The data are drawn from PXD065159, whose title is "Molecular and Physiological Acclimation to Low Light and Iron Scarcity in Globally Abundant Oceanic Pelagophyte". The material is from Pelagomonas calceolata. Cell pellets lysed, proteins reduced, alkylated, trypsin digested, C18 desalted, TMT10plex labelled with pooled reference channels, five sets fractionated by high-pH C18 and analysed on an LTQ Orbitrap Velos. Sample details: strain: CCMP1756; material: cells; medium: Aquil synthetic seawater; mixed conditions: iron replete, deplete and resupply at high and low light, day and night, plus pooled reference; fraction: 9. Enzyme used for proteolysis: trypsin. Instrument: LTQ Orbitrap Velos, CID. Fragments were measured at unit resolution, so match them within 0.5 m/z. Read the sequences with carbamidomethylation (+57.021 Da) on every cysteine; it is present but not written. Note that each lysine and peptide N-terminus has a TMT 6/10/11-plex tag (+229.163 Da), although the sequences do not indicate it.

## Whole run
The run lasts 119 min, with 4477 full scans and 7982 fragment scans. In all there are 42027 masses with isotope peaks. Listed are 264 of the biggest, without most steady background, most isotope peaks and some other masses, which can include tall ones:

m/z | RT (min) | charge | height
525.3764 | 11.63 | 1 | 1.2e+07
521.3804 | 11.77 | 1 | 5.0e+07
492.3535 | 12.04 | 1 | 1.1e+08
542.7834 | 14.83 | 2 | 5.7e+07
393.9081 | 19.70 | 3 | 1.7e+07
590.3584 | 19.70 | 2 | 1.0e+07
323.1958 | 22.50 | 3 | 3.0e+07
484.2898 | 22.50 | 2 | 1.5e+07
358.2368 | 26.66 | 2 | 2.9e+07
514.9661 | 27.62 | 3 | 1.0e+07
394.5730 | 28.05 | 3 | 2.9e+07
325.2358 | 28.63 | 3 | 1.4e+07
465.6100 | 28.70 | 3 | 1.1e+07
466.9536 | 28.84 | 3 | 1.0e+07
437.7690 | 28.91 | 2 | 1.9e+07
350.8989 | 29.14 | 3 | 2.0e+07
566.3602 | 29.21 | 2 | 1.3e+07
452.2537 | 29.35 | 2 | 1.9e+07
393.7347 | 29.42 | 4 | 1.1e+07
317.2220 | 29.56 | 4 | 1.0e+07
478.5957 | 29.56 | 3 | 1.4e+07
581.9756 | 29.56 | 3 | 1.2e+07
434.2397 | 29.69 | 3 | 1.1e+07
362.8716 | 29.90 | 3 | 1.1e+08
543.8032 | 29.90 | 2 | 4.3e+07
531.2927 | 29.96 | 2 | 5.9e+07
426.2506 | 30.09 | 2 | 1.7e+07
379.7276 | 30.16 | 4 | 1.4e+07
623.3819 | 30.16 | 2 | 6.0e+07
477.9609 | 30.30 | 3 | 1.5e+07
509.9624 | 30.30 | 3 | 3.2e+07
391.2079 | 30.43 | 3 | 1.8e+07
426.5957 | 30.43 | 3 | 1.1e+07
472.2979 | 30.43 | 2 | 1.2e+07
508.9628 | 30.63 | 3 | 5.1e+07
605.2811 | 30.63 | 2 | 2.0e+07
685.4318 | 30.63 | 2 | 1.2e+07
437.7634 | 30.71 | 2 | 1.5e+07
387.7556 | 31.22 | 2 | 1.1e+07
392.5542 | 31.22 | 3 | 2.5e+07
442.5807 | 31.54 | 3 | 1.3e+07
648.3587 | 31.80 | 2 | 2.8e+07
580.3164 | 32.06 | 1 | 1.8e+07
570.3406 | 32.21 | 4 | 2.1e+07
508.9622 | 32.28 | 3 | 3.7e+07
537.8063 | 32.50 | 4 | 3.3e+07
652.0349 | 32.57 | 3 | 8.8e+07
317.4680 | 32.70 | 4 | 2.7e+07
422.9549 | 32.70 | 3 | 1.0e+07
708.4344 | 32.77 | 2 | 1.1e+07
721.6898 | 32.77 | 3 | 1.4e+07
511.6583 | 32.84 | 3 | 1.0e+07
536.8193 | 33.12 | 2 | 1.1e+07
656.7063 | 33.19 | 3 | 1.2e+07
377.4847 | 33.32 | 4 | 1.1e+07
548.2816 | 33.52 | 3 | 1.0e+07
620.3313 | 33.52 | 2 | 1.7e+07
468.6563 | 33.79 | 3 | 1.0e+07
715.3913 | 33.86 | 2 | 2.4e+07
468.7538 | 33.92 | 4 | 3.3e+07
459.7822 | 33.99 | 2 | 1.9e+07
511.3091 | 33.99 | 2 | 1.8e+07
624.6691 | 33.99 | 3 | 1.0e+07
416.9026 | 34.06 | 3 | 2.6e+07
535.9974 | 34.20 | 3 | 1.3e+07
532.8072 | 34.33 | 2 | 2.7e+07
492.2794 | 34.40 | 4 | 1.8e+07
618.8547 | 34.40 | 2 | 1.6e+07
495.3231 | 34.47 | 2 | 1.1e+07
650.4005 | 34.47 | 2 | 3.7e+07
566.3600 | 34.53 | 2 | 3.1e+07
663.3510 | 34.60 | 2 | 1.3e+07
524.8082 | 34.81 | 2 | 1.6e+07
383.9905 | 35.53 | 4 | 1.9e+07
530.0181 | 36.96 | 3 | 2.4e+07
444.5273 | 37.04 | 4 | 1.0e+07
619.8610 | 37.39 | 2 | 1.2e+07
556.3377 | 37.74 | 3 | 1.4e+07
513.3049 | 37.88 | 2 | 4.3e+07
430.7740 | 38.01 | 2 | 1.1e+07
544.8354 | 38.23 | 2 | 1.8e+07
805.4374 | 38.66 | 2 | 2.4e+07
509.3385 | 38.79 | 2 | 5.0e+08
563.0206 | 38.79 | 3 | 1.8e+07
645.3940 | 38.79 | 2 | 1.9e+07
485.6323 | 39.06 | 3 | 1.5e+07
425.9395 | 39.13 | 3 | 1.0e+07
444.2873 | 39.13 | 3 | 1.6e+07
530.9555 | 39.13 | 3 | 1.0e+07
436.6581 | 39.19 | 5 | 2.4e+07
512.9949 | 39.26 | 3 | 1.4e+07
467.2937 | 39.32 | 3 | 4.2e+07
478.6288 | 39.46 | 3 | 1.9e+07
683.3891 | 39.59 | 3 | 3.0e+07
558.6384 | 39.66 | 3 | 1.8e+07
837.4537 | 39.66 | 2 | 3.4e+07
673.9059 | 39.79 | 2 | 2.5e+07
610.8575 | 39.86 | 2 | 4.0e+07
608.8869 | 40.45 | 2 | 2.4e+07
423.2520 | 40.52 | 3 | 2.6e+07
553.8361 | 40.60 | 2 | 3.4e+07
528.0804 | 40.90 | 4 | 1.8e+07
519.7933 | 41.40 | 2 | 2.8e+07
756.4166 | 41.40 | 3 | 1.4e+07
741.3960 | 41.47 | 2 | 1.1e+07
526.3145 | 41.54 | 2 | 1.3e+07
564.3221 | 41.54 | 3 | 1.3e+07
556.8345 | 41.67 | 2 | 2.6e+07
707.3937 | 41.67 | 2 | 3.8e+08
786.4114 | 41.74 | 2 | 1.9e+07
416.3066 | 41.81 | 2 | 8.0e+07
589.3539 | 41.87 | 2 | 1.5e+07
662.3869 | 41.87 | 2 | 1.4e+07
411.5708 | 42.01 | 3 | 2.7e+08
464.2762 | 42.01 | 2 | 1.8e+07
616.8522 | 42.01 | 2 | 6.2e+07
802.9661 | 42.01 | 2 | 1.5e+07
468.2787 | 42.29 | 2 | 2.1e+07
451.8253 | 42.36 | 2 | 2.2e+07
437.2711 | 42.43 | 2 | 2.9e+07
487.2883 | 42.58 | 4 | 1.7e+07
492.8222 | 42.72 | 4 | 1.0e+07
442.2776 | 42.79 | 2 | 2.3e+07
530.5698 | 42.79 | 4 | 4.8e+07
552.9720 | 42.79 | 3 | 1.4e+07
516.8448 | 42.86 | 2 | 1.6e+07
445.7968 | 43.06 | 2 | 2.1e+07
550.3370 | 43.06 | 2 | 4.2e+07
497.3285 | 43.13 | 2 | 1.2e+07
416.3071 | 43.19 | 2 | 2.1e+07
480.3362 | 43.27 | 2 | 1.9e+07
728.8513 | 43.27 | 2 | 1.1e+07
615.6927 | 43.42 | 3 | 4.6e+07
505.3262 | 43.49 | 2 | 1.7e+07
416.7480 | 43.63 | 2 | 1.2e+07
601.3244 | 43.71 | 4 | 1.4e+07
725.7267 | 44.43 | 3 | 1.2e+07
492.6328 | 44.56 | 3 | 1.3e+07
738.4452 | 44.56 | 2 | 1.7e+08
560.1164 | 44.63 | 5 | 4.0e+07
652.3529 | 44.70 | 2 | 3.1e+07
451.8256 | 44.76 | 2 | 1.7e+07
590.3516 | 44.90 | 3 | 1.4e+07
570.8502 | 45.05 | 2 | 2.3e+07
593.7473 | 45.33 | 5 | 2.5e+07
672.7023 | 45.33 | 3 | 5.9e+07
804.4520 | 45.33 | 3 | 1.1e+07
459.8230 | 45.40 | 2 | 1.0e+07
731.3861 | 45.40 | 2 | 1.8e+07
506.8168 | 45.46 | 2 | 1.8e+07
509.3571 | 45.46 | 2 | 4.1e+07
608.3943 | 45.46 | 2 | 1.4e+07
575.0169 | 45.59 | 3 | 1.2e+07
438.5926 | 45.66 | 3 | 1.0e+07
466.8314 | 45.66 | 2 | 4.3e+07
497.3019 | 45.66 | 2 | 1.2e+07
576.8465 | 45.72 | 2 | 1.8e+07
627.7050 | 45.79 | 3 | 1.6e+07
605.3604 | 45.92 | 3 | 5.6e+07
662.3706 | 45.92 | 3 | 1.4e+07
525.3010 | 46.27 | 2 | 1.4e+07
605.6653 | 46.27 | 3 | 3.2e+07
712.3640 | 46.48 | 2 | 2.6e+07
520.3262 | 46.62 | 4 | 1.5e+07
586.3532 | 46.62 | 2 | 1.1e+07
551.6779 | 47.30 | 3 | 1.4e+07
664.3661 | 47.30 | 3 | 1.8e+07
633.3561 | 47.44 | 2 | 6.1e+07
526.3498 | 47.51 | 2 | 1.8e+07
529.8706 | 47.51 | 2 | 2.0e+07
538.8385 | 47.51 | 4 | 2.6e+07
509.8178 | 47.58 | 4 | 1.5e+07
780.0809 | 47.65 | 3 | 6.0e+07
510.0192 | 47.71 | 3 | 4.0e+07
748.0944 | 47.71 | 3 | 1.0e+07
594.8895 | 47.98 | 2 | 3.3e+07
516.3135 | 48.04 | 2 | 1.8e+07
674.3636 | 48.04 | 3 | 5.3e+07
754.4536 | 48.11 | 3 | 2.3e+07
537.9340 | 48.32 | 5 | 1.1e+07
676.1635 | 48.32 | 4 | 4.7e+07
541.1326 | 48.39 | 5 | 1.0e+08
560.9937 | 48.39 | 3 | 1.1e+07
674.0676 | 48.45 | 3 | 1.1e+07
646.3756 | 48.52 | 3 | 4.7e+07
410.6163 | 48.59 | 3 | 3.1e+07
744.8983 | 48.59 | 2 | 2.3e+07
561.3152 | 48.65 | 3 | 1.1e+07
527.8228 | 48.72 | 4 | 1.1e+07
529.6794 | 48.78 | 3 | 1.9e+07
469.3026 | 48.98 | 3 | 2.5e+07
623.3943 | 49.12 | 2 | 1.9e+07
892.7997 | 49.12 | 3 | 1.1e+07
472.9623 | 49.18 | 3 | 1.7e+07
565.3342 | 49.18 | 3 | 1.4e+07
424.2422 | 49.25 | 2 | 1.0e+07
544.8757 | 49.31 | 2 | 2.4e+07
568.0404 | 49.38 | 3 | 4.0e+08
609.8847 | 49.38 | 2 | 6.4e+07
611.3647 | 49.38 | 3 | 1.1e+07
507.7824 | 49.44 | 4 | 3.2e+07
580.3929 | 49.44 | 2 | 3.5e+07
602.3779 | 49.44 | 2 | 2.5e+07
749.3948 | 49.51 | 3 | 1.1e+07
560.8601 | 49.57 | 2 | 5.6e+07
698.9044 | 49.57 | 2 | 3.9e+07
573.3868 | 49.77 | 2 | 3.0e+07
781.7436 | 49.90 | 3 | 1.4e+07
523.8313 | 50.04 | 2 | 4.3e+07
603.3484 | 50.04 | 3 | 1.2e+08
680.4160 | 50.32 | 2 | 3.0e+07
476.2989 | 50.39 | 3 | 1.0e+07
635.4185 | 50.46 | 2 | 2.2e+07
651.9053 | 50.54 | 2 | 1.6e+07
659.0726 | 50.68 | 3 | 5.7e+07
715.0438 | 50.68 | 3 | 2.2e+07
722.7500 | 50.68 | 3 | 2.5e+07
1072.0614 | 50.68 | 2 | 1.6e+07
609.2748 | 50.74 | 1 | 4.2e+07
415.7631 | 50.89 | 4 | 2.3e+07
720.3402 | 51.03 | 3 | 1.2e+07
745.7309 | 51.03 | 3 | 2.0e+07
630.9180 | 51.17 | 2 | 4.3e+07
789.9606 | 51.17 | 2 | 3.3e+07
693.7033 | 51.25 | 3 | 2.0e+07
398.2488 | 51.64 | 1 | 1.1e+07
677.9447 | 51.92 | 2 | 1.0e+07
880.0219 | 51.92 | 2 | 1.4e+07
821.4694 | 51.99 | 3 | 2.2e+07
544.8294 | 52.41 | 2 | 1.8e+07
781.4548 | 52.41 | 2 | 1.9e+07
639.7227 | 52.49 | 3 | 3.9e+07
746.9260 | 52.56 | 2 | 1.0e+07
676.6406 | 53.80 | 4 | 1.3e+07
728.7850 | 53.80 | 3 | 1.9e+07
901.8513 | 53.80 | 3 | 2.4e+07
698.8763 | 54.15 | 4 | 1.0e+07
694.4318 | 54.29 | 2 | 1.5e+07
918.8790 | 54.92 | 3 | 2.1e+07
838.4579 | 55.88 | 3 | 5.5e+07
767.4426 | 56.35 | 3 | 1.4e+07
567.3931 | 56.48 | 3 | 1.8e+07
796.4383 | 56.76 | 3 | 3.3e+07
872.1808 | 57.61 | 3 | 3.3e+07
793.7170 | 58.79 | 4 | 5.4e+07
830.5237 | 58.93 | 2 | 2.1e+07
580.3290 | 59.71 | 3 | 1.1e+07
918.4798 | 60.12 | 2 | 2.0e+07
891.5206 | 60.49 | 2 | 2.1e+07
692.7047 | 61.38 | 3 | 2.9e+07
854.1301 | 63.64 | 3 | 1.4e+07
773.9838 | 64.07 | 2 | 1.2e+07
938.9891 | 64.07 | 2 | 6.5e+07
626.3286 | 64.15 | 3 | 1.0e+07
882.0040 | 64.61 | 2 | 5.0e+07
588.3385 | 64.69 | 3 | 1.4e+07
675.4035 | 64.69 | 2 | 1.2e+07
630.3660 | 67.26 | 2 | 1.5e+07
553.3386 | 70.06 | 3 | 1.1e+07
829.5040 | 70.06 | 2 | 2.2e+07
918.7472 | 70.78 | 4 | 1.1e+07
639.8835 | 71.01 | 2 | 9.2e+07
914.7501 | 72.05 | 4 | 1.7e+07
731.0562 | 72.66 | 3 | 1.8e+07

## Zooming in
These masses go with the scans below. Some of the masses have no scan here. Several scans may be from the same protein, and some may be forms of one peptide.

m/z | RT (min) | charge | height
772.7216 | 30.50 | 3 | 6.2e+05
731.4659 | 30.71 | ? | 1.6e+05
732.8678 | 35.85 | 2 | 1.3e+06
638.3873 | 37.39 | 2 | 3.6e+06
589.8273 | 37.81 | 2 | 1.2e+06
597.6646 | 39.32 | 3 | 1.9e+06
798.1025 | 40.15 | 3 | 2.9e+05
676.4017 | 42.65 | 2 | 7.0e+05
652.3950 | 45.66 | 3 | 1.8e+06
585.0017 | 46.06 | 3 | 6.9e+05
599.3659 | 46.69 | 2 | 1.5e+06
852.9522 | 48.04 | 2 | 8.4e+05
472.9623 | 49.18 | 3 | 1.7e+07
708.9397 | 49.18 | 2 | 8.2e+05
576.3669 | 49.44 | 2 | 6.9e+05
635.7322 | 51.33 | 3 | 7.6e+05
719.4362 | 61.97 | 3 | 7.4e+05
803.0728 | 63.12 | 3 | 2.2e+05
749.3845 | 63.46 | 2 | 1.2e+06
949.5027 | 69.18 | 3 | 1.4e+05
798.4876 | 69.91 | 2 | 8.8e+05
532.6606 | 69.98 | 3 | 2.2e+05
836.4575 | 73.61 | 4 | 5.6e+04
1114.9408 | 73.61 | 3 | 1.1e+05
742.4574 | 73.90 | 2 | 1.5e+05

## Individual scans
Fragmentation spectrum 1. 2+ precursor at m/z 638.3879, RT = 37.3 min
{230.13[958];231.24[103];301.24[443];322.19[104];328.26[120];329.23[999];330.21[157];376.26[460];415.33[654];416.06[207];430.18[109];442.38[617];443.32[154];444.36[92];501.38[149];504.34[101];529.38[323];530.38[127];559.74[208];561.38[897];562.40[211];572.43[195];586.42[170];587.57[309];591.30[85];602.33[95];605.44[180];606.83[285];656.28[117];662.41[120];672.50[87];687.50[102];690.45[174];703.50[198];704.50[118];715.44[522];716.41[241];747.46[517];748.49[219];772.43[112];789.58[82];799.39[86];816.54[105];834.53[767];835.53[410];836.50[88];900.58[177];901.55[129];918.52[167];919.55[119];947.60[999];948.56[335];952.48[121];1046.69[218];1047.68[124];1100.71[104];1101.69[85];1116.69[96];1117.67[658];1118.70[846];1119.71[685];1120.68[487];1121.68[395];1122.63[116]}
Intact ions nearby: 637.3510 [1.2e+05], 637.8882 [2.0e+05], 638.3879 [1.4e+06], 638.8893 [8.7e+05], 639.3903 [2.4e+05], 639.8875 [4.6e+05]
Interpretation: VLSGEGQK
Confidence: firm
From: Uncharacterized protein (PCAL00307_LOCUS1660, A0A7S4E2E4)
Annotated peaks: 329.23 is b1, 947.60 is y7, 561.38 is y3, 834.53 is y6, 442.38 is b2, 715.44 is b5, 747.46 is y5, 376.26 is y1, 301.24 is a1, 835.53 is y6 isotope, 948.56 is y7 isotope, 529.38 is b3, 716.41 is b5 isotope, 748.49 is y5 isotope, 562.40 is y3 isotope, 900.58 is b7, 690.45 is y4, 586.42 is b4, 443.32 is b2 isotope, 501.38 is a3, 901.55 is b7 isotope, 530.38 is b3 isotope, 772.43 is b6, 687.50 is a5, 504.34 is y2

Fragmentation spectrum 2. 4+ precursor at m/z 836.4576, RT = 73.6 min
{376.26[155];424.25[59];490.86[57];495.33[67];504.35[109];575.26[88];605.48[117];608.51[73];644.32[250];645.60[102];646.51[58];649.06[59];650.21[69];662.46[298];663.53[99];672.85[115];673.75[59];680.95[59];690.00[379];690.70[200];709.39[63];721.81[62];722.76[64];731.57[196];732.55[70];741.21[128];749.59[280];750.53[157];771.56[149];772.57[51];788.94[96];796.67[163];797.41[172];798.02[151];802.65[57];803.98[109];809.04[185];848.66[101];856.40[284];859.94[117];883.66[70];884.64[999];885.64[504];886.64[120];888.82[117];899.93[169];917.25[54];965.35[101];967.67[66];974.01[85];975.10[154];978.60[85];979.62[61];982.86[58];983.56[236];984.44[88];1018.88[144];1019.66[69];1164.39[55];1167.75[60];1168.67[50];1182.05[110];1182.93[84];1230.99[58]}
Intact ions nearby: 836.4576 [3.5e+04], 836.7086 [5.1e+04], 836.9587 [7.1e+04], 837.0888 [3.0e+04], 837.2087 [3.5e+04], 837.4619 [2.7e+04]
Interpretation: LALEDLPPTQAPDIFTVEDSLVSGTQK
Confidence: good
From: Protein translocase subunit SecA (PCAL00307_LOCUS9786, A0A7S4E7C7)
Annotated peaks: 884.64 is b6, 885.64 is b6 isotope, 690.00 is b11++, 662.46 is y4, 749.59 is y5, 731.57 is y5-H2O, 750.53 is y5 isotope, 376.26 is y1, 771.56 is b5, 1018.88 is y17++, 605.48 is y3, 1182.05 is y20++, 504.35 is y2, 848.66 is y6, 663.53 is y4 isotope, 967.67 is b16-H2O++, 917.25 is b15-H2O++, 772.57 is b5 isotope

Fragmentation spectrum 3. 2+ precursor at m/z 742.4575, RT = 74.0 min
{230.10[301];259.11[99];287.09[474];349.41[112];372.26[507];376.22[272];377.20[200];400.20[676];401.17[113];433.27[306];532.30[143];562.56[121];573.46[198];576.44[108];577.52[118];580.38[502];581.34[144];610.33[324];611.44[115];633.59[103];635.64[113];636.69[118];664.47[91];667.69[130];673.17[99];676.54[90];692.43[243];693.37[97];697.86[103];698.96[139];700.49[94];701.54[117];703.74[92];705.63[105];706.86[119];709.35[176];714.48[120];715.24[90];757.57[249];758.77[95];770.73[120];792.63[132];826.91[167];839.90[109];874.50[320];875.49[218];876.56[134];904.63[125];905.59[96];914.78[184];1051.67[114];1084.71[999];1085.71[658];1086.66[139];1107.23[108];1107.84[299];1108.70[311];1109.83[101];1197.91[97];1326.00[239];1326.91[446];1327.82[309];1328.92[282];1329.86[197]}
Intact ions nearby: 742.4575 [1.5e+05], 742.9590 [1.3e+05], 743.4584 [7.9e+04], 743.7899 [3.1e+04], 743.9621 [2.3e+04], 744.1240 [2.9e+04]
Interpretation: GLPLFFFGK
Confidence: firm
From: Uncharacterized protein (PECAL_3P04480, A0A8J2WVX2)
Annotated peaks: 1084.71 is y7, 400.20 is b2, 1085.71 is y7 isotope, 372.26 is a2, 580.38 is y3, 287.09 is b1, 610.33 is b4, 874.50 is y5, 1108.70 is b8, 433.27 is y2, 376.22 is y1, 757.57 is b5, 875.49 is y5 isotope, 581.34 is y3 isotope, 904.63 is b6, 611.44 is b4 isotope, 1051.67 is b7, 401.17 is b2 isotope, 1109.83 is b8 isotope, 259.11 is a1, 1197.91 is y8

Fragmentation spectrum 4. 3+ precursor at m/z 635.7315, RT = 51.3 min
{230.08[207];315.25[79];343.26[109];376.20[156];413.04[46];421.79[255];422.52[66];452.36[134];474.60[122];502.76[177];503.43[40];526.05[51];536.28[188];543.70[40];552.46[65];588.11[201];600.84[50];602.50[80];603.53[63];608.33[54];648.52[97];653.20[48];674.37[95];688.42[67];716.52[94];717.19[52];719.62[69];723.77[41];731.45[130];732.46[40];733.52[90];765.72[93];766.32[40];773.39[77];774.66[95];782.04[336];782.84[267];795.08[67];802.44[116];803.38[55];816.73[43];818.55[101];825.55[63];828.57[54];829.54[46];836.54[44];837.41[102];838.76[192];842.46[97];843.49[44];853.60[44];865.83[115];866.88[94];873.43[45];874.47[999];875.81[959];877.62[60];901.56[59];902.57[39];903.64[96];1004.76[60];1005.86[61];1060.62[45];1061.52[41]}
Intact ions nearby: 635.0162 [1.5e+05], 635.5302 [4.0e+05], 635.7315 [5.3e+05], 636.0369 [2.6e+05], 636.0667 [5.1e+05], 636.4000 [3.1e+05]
Interpretation: IMQEAVTGLKK
Confidence: firm
From: Trifunctional purine biosynthetic protein adenosine-3 (PECAL_6P00290, A0A8J2T178)
Annotated peaks: 782.04 is y10++, 588.11 is y7++, 502.76 is y5++, 376.20 is y1, 452.36 is y4++, 731.45 is b4, 802.44 is b5, 343.26 is b1, 903.64 is y4, 716.52 is y9++ or y2-NH3, 765.72 is b10++, 733.52 is y2, 602.50 is b3, 315.25 is a1, 552.46 is y6++, 1004.76 is y5, 901.56 is b6, 803.38 is b5 isotope, 828.57 is y3-H2O, 732.46 is b4 isotope, 902.57 is b6 isotope

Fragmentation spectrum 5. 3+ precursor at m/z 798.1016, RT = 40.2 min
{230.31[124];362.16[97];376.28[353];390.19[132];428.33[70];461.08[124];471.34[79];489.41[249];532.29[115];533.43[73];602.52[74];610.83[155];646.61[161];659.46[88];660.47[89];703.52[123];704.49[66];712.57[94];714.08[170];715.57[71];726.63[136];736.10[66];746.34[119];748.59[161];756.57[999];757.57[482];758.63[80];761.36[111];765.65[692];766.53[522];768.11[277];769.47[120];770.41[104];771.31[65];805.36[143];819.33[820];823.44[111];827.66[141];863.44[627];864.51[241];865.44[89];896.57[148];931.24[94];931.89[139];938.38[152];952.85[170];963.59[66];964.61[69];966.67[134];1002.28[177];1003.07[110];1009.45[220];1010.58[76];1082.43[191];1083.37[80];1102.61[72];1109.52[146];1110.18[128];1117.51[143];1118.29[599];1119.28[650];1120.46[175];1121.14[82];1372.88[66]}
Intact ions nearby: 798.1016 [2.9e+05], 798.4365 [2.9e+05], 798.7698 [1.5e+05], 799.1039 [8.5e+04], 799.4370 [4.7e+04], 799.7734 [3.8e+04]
Interpretation: CAASEDKACNAPGIIK
Confidence: firm
From: Uncharacterized protein (PECAL_4P11370, A0A8J2WN65)
Annotated peaks: 756.57 is y5, 819.33 is b11++, 765.65 is y10++, 863.44 is b6, 757.57 is y5 isotope, 376.28 is y1, 489.41 is y2, 864.51 is b6 isotope, 1009.45 is b15++, 1002.28 is y15++, 952.85 is b14++, 646.61 is b8++, 610.83 is b7++, 827.66 is y6, 726.63 is b9++, 966.67 is y14++, 390.19 is b1, 532.29 is b3, 823.44 is y11++, 362.16 is a1, 931.24 is y13++, 659.46 is y4, 602.52 is y3

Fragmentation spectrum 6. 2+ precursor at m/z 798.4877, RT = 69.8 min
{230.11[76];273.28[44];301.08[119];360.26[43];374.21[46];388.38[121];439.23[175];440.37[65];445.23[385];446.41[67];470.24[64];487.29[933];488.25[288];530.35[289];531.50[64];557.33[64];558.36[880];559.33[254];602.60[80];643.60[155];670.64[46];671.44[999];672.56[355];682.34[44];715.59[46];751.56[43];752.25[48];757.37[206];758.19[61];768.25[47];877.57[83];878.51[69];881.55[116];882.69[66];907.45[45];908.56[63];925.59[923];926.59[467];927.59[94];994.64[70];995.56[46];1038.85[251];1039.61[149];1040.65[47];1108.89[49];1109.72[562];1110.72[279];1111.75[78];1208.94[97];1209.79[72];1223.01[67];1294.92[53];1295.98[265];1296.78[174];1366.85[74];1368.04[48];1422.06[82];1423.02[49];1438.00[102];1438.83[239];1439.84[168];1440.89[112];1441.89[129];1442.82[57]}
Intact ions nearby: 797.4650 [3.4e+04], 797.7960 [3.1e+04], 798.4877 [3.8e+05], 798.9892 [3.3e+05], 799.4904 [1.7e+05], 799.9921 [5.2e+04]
Interpretation: ASGIIPLLDLAQR
Confidence: firm
From: NADH dehydrogenase [ubiquinone] flavoprotein 2, mitochondrial (PCAL00307_LOCUS1174, A0A7S4E2R0)
Annotated peaks: 671.44 is b5, 487.29 is y4, 925.59 is y8, 558.36 is b4, 1109.72 is b9, 926.59 is y8 isotope, 445.23 is b3, 672.56 is b5 isotope, 530.35 is a4, 488.25 is y4 isotope, 1110.72 is b9 isotope, 1295.98 is y12, 559.33 is b4 isotope, 1038.85 is y9, 643.60 is a5, 388.38 is b2, 301.08 is b1, 881.55 is b7, 1208.94 is y11, 1422.06 is b12, 1209.79 is y11 isotope, 994.64 is b8, 446.41 is b3 isotope, 882.69 is b7 isotope, 470.24 is y4-NH3, 908.56 is y8-NH3, 1423.02 is b12 isotope, 374.21 is y3, 995.56 is b8 isotope, 273.28 is a1, 360.26 is a2

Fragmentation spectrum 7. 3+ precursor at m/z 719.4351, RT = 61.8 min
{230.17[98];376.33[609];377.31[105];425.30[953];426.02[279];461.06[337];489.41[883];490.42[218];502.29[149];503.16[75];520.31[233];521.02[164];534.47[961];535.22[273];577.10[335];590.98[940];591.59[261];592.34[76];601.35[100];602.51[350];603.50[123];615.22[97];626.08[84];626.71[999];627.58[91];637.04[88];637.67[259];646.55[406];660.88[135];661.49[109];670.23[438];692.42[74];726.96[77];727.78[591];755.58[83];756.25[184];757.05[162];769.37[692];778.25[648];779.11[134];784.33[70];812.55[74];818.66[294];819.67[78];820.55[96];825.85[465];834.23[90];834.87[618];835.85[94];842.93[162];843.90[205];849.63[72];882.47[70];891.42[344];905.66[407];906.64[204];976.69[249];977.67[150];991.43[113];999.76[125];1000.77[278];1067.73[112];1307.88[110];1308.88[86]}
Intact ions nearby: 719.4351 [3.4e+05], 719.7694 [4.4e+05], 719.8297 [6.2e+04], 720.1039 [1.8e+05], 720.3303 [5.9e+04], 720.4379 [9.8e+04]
Interpretation: KFDAFLASDTLIK
Confidence: firm
From: Ribosomal protein (PCAL00307_LOCUS3326, A0A7S4E450)
Annotated peaks: 626.71 is b7++, 534.47 is b5++, 425.30 is b3++, 590.98 is b6++, 489.41 is y2, 778.25 is b10++, 834.87 is b11++, 376.33 is y1, 727.78 is b9++, 670.23 is b8++, 905.66 is y6, 602.51 is y3, 891.42 is b12++, 461.06 is b4++, 818.66 is y5, 976.69 is y7, 490.42 is y2 isotope, 906.64 is y6 isotope, 977.67 is y7 isotope, 603.50 is y3 isotope, 1067.73 is b5, 1307.88 is y10, 377.31 is y1 isotope, 1308.88 is y10 isotope, 819.67 is y5 isotope, 849.63 is b3

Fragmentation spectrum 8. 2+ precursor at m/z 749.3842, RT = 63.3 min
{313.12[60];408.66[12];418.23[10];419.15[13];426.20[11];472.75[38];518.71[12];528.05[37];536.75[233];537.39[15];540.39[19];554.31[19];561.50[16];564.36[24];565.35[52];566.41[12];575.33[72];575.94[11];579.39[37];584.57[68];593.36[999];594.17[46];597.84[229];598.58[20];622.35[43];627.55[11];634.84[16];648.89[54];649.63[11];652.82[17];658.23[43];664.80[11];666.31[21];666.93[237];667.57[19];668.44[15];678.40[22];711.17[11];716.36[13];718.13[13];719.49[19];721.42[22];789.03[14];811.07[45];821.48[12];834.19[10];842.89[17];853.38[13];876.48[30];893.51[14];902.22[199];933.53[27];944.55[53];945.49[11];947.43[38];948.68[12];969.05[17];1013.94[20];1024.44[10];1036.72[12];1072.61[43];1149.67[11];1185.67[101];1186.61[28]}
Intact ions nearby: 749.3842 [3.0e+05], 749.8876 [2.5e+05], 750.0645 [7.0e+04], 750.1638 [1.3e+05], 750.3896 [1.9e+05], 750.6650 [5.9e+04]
Interpretation: STM[+15.9949]GPPQQIFF
Confidence: good
From: Ribosomal protein (PCAL00307_LOCUS3326, A0A7S4E450)
Annotated peaks: 1185.67 is b9, 313.12 is y2, 944.55 is b7, 565.35 is b3, 1072.61 is b8, 622.35 is b4, 876.48 is y7, 1186.61 is b9 isotope, 933.53 is y8, 566.41 is b3 isotope, 945.49 is b7 isotope

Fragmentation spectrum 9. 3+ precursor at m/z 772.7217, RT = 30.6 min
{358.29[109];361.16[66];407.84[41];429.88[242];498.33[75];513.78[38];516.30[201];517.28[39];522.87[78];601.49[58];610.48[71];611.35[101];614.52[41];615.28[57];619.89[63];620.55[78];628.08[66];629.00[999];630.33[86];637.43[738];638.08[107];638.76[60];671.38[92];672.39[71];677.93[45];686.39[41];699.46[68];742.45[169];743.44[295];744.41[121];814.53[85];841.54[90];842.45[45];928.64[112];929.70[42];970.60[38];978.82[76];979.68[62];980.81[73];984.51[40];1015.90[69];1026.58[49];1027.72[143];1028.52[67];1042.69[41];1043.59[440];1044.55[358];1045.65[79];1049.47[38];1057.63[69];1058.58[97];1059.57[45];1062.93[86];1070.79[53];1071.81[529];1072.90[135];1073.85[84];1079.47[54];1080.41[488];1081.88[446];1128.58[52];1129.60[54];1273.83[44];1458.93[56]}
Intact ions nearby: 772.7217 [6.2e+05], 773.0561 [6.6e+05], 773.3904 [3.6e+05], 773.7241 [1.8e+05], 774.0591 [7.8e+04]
Interpretation: GAASLNANDQTGEVAGNRGER
Confidence: firm
From: Protein translocase subunit SecA (PCAL00307_LOCUS9786, A0A7S4E7C7)
Annotated peaks: 637.43 is y12++, 1071.81 is b20++, 1043.59 is b9, 743.44 is b6, 429.88 is y8++, 516.30 is b4, 742.45 is y7-NH3, 744.41 is b6 isotope, 928.64 is b8, 358.29 is b2, 611.35 is b5-H2O, 671.38 is y6-NH3, 841.54 is y8-NH3, 630.33 is y18+++, 1062.93 is b20-H2O++ or b20-NH3++, 814.53 is b7, 522.87 is y10++, 498.33 is b4-H2O, 361.16 is y3, 1128.58 is y11-NH3, 842.45 is y8-NH3 isotope, 929.70 is b8 isotope

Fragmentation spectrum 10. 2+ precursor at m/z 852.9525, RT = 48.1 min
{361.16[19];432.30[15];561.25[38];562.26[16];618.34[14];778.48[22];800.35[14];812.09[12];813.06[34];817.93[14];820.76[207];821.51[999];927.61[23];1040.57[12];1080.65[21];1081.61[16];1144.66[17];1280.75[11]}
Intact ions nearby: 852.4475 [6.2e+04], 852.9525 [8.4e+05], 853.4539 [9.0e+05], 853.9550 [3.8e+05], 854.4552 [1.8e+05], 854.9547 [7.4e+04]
Interpretation: MAEGPLVINQM[+15.9949]TR
Confidence: good
From: Ubiquitin-like domain-containing protein (PECAL_4P26650, A0A8J2SR59)
Annotated peaks: 561.25 is b3, 927.61 is b7, 778.48 is y6, 562.26 is b3 isotope, 432.30 is b2, 618.34 is b4, 1040.57 is b8

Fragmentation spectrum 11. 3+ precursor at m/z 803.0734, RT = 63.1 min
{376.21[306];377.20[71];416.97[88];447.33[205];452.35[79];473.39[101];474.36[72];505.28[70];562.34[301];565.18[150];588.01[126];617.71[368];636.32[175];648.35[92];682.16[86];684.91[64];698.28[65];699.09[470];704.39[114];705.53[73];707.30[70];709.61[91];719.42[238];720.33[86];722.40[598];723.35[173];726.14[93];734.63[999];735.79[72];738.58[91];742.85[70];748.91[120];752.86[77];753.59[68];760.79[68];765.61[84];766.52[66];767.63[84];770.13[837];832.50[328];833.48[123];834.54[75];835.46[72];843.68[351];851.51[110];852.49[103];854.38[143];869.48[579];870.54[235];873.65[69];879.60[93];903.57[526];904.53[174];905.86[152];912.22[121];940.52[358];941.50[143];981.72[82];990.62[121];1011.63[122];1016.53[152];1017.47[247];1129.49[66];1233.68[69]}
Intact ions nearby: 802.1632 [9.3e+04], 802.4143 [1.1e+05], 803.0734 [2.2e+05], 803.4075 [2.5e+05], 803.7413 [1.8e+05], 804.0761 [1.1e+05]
Interpretation: AFEAALASQDYAAFCDAK
Confidence: firm
From: WW domain-containing protein (PECAL_4P01620, A0A8J2SIV6)
Annotated peaks: 734.63 is b12++, 770.13 is b13++, 722.40 is y4, 869.48 is y5, 903.57 is b7, 699.09 is b11++, 617.71 is b10++, 940.52 is y6, 843.68 is b14++, 832.50 is b6, 376.21 is y1, 562.34 is y3, 719.42 is b5, 870.54 is y5 isotope, 447.33 is y2, 636.32 is y9-H2O++, 904.53 is b7 isotope, 723.35 is y4 isotope, 1016.53 is b17++, 941.50 is y6 isotope, 588.01 is y8++, 833.48 is b6 isotope, 1011.63 is y7, 990.62 is b8, 704.39 is y4-H2O, 851.51 is y5-H2O, 648.35 is b4, 709.61 is y10++, 720.33 is b5 isotope, 752.86 is y11++, 377.20 is y1 isotope, 1233.68 is b10

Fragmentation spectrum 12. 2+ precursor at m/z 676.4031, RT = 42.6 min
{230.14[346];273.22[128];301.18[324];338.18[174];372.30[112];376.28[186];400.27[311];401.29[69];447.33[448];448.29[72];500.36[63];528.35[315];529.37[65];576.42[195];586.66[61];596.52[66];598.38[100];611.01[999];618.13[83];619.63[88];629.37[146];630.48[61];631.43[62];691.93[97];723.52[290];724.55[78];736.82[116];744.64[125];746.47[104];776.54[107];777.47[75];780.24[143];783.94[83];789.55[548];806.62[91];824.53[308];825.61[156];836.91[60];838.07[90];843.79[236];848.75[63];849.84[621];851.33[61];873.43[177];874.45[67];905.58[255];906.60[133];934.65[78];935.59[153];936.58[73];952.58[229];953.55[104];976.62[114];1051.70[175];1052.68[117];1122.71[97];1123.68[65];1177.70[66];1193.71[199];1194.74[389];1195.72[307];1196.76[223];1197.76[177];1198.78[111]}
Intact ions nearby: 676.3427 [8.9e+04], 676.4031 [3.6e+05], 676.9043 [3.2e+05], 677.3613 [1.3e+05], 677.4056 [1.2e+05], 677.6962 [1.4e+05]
Interpretation: AVQTFEAK
Confidence: firm
From: Uncharacterized protein (PECAL_3P08070, A0A8J2SQL0)
Annotated peaks: 447.33 is y2, 301.18 is b1, 528.35 is b3, 400.27 is b2, 824.53 is y5, 723.52 is y4, 905.58 is b6, 952.58 is y6, 576.42 is y3, 376.28 is y1, 1051.70 is y7, 825.61 is y5 isotope, 935.59 is y6-NH3, 629.37 is b4, 906.60 is b6 isotope, 273.22 is a1, 1052.68 is y7 isotope, 976.62 is b7, 372.30 is a2, 776.54 is b5, 953.55 is y6 isotope, 934.65 is y6-H2O, 724.55 is y4 isotope, 936.58 is y6-NH3 isotope, 448.29 is y2 isotope, 401.29 is b2 isotope, 529.37 is b3 isotope, 500.36 is a3, 630.48 is b4 isotope

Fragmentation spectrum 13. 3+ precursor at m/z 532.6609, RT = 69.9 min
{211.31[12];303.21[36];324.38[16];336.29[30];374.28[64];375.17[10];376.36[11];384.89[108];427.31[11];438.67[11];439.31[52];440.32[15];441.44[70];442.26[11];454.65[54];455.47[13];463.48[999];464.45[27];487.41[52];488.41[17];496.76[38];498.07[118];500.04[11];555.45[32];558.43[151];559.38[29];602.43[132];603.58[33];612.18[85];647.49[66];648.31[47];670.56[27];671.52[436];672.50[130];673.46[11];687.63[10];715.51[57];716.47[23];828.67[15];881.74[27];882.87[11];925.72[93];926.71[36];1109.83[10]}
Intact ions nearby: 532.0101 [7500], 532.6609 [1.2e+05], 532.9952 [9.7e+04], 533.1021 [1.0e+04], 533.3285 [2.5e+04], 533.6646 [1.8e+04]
The same neutral mass as scan 6, at another charge and at about the same time. The peaks in common include that scan's b4, b5, b7, b9, y3, y4 and y8.
Interpretation: ASGIIPLLDLAQR
Confidence: firm
From: NADH dehydrogenase [ubiquinone] flavoprotein 2, mitochondrial (PCAL00307_LOCUS1174, A0A7S4E2R0)
Annotated peaks: 463.48 is y8++, 671.52 is b5, 558.43 is b4, 602.43 is y5, 672.50 is b5 isotope, 498.07 is b8++, 384.89 is b6++, 925.72 is y8, 612.18 is b10++, 441.44 is b7++, 647.49 is b11++, 374.28 is y3, 715.51 is y6, 487.41 is y4, 926.71 is y8 isotope, 303.21 is y2, 603.58 is y5 isotope, 555.45 is b9++, 336.29 is b5++, 559.38 is b4 isotope, 881.74 is b7, 716.47 is y6 isotope, 488.41 is y4 isotope, 828.67 is y7, 882.87 is b7 isotope, 375.17 is y3 isotope, 1109.83 is b9

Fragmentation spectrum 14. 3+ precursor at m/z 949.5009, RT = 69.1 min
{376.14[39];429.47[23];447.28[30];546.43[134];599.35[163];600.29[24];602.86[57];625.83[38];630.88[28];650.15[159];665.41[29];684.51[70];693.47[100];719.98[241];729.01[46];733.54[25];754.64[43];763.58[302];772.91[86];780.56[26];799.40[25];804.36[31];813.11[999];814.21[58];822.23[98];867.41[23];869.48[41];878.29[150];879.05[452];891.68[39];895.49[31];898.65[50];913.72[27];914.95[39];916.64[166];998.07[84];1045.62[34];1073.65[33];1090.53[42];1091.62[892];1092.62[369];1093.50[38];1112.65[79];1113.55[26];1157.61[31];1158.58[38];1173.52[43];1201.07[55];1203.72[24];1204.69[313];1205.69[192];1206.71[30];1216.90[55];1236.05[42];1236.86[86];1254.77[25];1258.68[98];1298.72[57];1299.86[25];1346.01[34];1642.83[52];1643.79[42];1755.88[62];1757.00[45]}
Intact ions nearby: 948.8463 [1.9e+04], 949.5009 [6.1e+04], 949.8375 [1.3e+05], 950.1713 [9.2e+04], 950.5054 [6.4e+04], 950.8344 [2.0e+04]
Interpretation: LNAAPSDVDWSASVIPVDDFAAK
Confidence: firm
From: Carrier domain-containing protein (PECAL_6P00100, A0A8J2X310)
Annotated peaks: 813.11 is b14-H2O++, 1091.62 is y8, 1092.62 is y8 isotope, 1204.69 is y9, 763.58 is b13-H2O++, 719.98 is b12-H2O++, 1205.69 is y9 isotope, 916.64 is y15-H2O++, 599.35 is b4, 650.15 is b10++, 878.29 is b15++, 546.43 is y8++, 693.47 is b11++, 822.23 is b14++, 1112.65 is b9, 684.51 is b11-H2O++, 1755.88 is b15, 602.86 is y9++, 1298.72 is b10, 1642.83 is b14, 898.65 is b7, 729.01 is b12++, 1757.00 is b15 isotope, 1236.05 is b22++, 1643.79 is b14 isotope, 869.48 is b15-H2O++, 1073.65 is y8-H2O, 895.49 is y6, 447.28 is y2, 665.41 is y4, 1113.55 is b9 isotope, 780.56 is y5, 1299.86 is b10 isotope, 600.29 is b4 isotope

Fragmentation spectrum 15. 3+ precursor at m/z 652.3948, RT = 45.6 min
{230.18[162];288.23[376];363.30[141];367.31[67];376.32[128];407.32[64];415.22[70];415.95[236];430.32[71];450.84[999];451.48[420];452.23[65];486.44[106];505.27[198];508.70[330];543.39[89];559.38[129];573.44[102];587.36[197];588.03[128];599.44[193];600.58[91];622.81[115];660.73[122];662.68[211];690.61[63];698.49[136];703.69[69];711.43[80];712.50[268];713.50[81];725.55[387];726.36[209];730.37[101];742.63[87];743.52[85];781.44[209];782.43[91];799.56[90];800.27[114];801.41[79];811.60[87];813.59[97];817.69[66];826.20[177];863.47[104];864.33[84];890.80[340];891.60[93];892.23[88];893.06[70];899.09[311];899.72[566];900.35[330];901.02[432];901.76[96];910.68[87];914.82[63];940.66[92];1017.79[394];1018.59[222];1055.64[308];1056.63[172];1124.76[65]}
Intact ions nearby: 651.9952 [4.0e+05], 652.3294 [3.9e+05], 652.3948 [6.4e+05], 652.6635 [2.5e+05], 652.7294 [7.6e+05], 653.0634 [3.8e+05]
Interpretation: GQALIVEDSAPIRK
Confidence: firm
From: Histidine kinase (PECAL_1P21710, A0A8J2SC47)
Annotated peaks: 450.84 is y6++, 725.55 is y4-NH3, 508.70 is y7++, 1055.64 is b8, 712.50 is b5, 726.36 is y4-NH3 isotope, 599.44 is b4, 826.20 is y13-H2O++, 1056.63 is b8 isotope, 376.32 is y1, 622.81 is y9++, 486.44 is b3, 813.59 is y5, 940.66 is b7, 600.58 is b4 isotope, 742.63 is y4, 811.60 is b6, 713.50 is b5 isotope, 415.22 is b2, 703.69 is b12-H2O++, 1124.76 is b9-H2O, 407.32 is y5++

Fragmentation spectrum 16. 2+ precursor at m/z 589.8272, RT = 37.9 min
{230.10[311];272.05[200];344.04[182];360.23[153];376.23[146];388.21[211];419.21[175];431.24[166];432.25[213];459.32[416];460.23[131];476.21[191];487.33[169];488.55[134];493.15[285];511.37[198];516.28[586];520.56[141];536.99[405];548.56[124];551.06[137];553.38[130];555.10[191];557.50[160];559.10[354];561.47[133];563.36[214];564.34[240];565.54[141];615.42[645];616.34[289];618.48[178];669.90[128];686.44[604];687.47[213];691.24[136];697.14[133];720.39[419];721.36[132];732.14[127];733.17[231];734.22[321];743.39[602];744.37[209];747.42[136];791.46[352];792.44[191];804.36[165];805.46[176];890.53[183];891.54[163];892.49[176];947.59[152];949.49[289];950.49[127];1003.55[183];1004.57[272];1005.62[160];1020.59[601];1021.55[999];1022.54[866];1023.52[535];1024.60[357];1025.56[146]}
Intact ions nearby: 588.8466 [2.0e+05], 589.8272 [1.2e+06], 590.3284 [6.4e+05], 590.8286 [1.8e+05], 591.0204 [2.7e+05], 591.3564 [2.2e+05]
Interpretation: GTAGVAGFGGR
Confidence: firm
From: Methyltransferase type 11 domain-containing protein (PECAL_3P28340, A0A8J2SHN7)
Annotated peaks: 615.42 is b5, 686.44 is b6, 743.39 is b7, 516.28 is b4, 720.39 is y8, 459.32 is b3, 791.46 is y9, 616.34 is b5 isotope, 493.15 is y5, 1004.57 is b10, 564.34 is y6, 687.47 is b6 isotope, 388.21 is b2, 744.37 is b7 isotope, 792.44 is y9 isotope, 476.21 is y5-NH3, 890.53 is b8, 892.49 is y10, 419.21 is y4-NH3, 431.24 is a3, 1005.62 is b10 isotope, 360.23 is a2, 947.59 is b9, 721.36 is y8 isotope, 460.23 is b3 isotope

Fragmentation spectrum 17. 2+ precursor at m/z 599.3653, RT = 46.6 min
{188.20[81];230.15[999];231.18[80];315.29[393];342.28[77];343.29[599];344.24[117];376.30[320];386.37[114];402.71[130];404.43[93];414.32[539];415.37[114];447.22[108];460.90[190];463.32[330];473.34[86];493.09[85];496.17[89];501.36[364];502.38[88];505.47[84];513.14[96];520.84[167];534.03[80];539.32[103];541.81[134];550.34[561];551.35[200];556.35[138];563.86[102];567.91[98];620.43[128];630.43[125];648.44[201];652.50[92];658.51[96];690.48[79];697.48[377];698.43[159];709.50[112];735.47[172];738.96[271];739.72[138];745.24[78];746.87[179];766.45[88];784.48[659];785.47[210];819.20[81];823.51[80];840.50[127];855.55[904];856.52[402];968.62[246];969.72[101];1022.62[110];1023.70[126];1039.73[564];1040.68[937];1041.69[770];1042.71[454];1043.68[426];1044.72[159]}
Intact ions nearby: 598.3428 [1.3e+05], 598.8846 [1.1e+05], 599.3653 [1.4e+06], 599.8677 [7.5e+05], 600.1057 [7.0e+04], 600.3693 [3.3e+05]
Interpretation: LASFSSK
Confidence: good
Competing matches: IASFSSK [speculative]
From: WW domain-containing protein (PECAL_4P01620, A0A8J2SIV6)
Annotated peaks (best match): 855.55 is y6, 784.48 is y5, 343.29 is b1, 550.34 is y3, 414.32 is b2, 856.52 is y6 isotope, 315.29 is a1, 697.48 is y4, 501.36 is b3, 463.32 is y2, 376.30 is y1, 785.47 is y5 isotope, 648.44 is b4, 551.35 is y3 isotope, 735.47 is b5, 698.43 is y4 isotope, 620.43 is a4, 630.43 is b4-H2O, 415.37 is b2 isotope, 386.37 is a2, 766.45 is y5-H2O, 502.38 is b3 isotope, 473.34 is a3

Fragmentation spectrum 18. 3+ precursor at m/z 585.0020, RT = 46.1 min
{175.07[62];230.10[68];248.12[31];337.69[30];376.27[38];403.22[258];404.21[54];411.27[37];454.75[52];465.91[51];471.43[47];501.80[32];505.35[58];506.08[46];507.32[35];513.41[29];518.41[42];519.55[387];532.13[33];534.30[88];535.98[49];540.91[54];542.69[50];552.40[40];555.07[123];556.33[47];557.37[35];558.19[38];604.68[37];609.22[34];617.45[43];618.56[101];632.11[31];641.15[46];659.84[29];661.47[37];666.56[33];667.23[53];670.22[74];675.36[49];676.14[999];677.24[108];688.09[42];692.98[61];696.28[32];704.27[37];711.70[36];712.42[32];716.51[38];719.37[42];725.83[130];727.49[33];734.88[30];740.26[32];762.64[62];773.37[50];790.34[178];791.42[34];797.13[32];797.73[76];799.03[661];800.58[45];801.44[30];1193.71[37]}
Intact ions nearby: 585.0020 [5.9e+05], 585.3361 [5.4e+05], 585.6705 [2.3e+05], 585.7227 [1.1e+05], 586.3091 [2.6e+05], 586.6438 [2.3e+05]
Interpretation: SKFSEVVDVER
Confidence: firm
From: Protein translocase subunit SecA (PCAL00307_LOCUS9786, A0A7S4E7C7)
Annotated peaks: 676.14 is b8++, 519.55 is b5++, 403.22 is y3, 790.34 is b10++, 725.83 is b9++, 618.56 is b7++, 175.07 is y1, 404.21 is y3 isotope, 617.45 is y5

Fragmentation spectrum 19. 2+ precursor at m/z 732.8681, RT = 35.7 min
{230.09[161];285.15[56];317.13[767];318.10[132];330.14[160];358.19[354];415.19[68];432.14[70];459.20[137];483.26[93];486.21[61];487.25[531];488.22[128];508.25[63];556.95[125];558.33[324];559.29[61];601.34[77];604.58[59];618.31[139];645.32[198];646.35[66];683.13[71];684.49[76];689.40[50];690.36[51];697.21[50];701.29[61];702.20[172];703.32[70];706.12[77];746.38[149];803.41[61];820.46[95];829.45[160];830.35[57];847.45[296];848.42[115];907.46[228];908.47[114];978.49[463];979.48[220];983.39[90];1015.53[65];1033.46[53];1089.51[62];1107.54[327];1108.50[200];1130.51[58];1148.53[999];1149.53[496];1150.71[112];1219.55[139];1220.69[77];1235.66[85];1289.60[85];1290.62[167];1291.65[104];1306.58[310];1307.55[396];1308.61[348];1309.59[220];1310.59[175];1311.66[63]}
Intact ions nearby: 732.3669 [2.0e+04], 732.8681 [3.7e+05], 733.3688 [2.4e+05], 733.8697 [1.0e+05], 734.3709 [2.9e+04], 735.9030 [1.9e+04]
Interpretation: QEASTTWDAAR
Confidence: firm
From: SnoaL-like domain-containing protein (PECAL_1P07860, A0A8J2WDX5)
Annotated peaks: 1148.53 is b8, 317.13 is y3, 487.25 is b2, 1149.53 is b8 isotope, 978.49 is y9, 358.19 is b1, 1107.54 is y10, 558.33 is b3, 847.45 is b6, 907.46 is y8, 979.48 is y9 isotope, 1108.50 is y10 isotope, 645.32 is b4, 1290.62 is b10, 829.45 is b6-H2O, 330.14 is a1, 746.38 is b5, 1219.55 is b9, 618.31 is y5, 459.20 is a2, 488.22 is b2 isotope, 848.42 is b6 isotope, 908.47 is y8 isotope, 1291.65 is b10 isotope, 820.46 is y7, 601.34 is y5-NH3, 1220.69 is b9 isotope, 432.14 is y4, 415.19 is y4-NH3, 646.35 is b4 isotope, 1015.53 is b7-H2O, 1089.51 is y10-H2O, 701.29 is y6-H2O, 559.29 is b3 isotope, 803.41 is y7-NH3, 1130.51 is b8-H2O, 1033.46 is b7

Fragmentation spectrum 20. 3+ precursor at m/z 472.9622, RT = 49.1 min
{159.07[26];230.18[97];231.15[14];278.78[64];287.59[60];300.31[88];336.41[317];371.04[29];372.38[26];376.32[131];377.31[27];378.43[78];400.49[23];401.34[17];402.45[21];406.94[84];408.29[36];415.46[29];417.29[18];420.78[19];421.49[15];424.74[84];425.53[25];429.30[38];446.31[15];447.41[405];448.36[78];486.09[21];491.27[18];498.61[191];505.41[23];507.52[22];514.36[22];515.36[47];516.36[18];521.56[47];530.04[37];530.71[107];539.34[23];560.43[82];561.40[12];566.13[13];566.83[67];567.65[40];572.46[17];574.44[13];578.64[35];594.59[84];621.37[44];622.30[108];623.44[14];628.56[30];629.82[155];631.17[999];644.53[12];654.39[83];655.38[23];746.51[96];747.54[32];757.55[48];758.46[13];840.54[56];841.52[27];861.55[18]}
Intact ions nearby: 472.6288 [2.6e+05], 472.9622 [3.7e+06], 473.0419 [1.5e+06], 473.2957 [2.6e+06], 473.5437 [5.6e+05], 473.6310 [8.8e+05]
Interpretation: GIRDWIAK
Confidence: firm
From: Triosephosphate isomerase (PCAL00307_LOCUS16096, A0A6S8WJ51)
Annotated peaks: 447.41 is y2, 336.41 is b4++, 376.32 is y1, 746.51 is y4, 654.39 is b4-NH3, 560.43 is y3, 448.36 is y2 isotope, 278.78 is b3++, 521.56 is b7++, 747.54 is y4 isotope, 377.31 is y1 isotope, 159.07 is imm. W, 372.38 is a2, 539.34 is b3-NH3, 655.38 is b4-NH3 isotope, 861.55 is y5, 561.40 is y3 isotope

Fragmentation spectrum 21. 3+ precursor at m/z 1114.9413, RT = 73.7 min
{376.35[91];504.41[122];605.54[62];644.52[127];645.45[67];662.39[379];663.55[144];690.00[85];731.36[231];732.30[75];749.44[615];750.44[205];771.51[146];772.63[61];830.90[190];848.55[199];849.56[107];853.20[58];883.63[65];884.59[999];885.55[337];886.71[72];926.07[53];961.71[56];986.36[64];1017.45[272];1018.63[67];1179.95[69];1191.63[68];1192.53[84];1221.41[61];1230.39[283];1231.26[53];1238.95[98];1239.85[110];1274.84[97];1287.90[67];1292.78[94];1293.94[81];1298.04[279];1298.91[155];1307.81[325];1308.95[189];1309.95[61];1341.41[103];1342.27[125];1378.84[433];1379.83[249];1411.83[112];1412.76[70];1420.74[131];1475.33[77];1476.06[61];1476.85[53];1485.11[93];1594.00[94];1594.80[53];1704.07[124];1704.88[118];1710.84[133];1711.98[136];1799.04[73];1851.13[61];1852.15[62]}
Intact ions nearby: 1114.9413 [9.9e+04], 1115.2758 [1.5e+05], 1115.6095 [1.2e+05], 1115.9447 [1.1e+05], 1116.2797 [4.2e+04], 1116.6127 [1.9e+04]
The same neutral mass as scan 2, in a different charge state and at about the same time. The peaks in common include scan 2's b6, b11++, y1, y2, y3, y4, y5 and y6.
Interpretation: LALEDLPPTQAPDIFTVEDSLVSGTQK
Confidence: firm
From: Protein translocase subunit SecA (PCAL00307_LOCUS9786, A0A7S4E7C7)
Annotated peaks: 884.59 is b6, 749.44 is y5, 1378.84 is b11, 662.39 is y4, 885.55 is b6 isotope, 1307.81 is b10, 1230.39 is y21++, 1298.04 is b22++, 1379.83 is b11 isotope, 750.44 is y5 isotope, 848.55 is y6, 1308.95 is b10 isotope, 771.51 is b5, 663.55 is y4 isotope, 1420.74 is b25++, 644.52 is y4-H2O, 1704.07 is b14, 504.41 is y2, 1704.88 is b14 isotope, 849.56 is y6 isotope, 1341.41 is b23++, 1292.78 is y10, 376.35 is y1, 690.00 is b11++, 1293.94 is y10 isotope, 1475.33 is b26-H2O++, 1191.63 is b20++, 605.54 is y3, 1852.15 is b15 isotope, 1851.13 is b15, 772.63 is b5 isotope, 1221.41 is y21-H2O++, 961.71 is y7

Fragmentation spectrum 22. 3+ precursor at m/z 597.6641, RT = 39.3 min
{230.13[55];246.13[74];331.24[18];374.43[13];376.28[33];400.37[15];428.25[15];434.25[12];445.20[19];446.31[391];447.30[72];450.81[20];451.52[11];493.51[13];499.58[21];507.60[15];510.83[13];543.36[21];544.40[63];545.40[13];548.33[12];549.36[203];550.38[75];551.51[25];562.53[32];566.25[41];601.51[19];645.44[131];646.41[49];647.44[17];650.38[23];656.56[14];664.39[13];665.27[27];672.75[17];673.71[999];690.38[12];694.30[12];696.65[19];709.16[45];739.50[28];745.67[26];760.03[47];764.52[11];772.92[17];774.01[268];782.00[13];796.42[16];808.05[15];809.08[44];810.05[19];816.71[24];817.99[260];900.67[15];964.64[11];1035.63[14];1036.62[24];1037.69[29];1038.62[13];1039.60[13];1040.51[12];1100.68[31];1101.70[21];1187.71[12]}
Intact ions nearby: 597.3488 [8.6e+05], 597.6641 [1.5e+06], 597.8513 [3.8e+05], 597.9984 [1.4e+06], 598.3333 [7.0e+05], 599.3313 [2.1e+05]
Interpretation: TDPFSNPKAEAR
Confidence: firm
From: SnoaL-like domain-containing protein (PECAL_1P07860, A0A8J2WDX5)
Annotated peaks: 673.71 is y10++ or b8++, 446.31 is y4 or b2, 246.13 is y2, 709.16 is b9++, 809.08 is b11++, 543.36 is b3

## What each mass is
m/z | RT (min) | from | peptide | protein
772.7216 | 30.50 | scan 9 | GAASLNANDQTGEVAGNRGER | Protein translocase subunit SecA (A0A7S4E7C7)
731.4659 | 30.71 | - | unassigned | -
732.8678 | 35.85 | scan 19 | QEASTTWDAAR | SnoaL-like domain-containing protein (A0A8J2WDX5)
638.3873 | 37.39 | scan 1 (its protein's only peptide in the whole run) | VLSGEGQK | Uncharacterized protein (A0A7S4E2E4) (rests on one peptide)
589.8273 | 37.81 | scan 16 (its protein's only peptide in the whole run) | GTAGVAGFGGR | Methyltransferase type 11 domain-containing protein (A0A8J2SHN7) (rests on one peptide)
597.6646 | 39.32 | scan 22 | TDPFSNPKAEAR | SnoaL-like domain-containing protein (A0A8J2WDX5)
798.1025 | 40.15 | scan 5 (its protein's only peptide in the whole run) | CAASEDKACNAPGIIK | Uncharacterized protein (A0A8J2WN65) (rests on one peptide)
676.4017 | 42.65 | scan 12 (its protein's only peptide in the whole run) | AVQTFEAK | Uncharacterized protein (A0A8J2SQL0) (rests on one peptide)
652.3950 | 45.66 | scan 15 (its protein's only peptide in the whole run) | GQALIVEDSAPIRK | Histidine kinase (A0A8J2SC47) (rests on one peptide)
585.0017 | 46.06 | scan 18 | SKFSEVVDVER | Protein translocase subunit SecA (A0A7S4E7C7)
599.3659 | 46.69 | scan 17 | LASFSSK | WW domain-containing protein (A0A8J2SIV6)
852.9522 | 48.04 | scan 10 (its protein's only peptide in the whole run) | MAEGPLVINQM[+15.9949]TR | Ubiquitin-like domain-containing protein (A0A8J2SR59) (rests on one peptide)
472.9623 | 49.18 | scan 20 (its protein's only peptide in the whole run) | GIRDWIAK | Triosephosphate isomerase (A0A6S8WJ51) (rests on one peptide)
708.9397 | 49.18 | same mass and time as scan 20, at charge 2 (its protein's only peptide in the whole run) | GIRDWIAK | Triosephosphate isomerase (A0A6S8WJ51) (rests on one peptide)
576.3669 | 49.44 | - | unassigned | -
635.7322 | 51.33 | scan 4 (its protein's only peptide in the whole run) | IMQEAVTGLKK | Trifunctional purine biosynthetic protein adenosine-3 (A0A8J2T178) (rests on one peptide)
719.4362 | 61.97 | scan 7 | KFDAFLASDTLIK | Ribosomal protein (A0A7S4E450)
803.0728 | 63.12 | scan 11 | AFEAALASQDYAAFCDAK | WW domain-containing protein (A0A8J2SIV6)
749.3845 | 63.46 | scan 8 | STM[+15.9949]GPPQQIFF | Ribosomal protein (A0A7S4E450)
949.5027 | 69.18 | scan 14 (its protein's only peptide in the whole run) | LNAAPSDVDWSASVIPVDDFAAK | Carrier domain-containing protein (A0A8J2X310) (rests on one peptide)
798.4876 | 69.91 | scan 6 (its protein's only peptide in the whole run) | ASGIIPLLDLAQR | NADH dehydrogenase [ubiquinone] flavoprotein 2, mitochondrial (A0A7S4E2R0) (rests on one peptide)
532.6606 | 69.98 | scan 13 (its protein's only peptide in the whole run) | ASGIIPLLDLAQR | NADH dehydrogenase [ubiquinone] flavoprotein 2, mitochondrial (A0A7S4E2R0) (rests on one peptide)
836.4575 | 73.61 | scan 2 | LALEDLPPTQAPDIFTVEDSLVSGTQK | Protein translocase subunit SecA (A0A7S4E7C7)
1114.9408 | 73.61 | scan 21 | LALEDLPPTQAPDIFTVEDSLVSGTQK | Protein translocase subunit SecA (A0A7S4E7C7)
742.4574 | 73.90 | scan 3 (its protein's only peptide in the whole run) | GLPLFFFGK | Uncharacterized protein (A0A8J2WVX2) (rests on one peptide)

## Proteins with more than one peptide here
- Scans 2, 9, 18 and 21: 3 peptides of Protein translocase subunit SecA (PCAL00307_LOCUS9786, A0A7S4E7C7). These scans cover residues 673-683, 874-900 and 1027-1047 of its 1060 residues.
- Scans 7 and 8: 2 peptides of Ribosomal protein (PCAL00307_LOCUS3326, A0A7S4E450). These scans cover residues 117-129 and 219-229 of its 229 residues.
- Scans 11 and 17: 2 peptides of WW domain-containing protein (PECAL_4P01620, A0A8J2SIV6). These scans cover residues 406-412 and 434-451 of its 1105 residues.
- Scans 19 and 22: 2 peptides of SnoaL-like domain-containing protein (PECAL_1P07860, A0A8J2WDX5). These scans cover residues 70-92 of its 306 residues.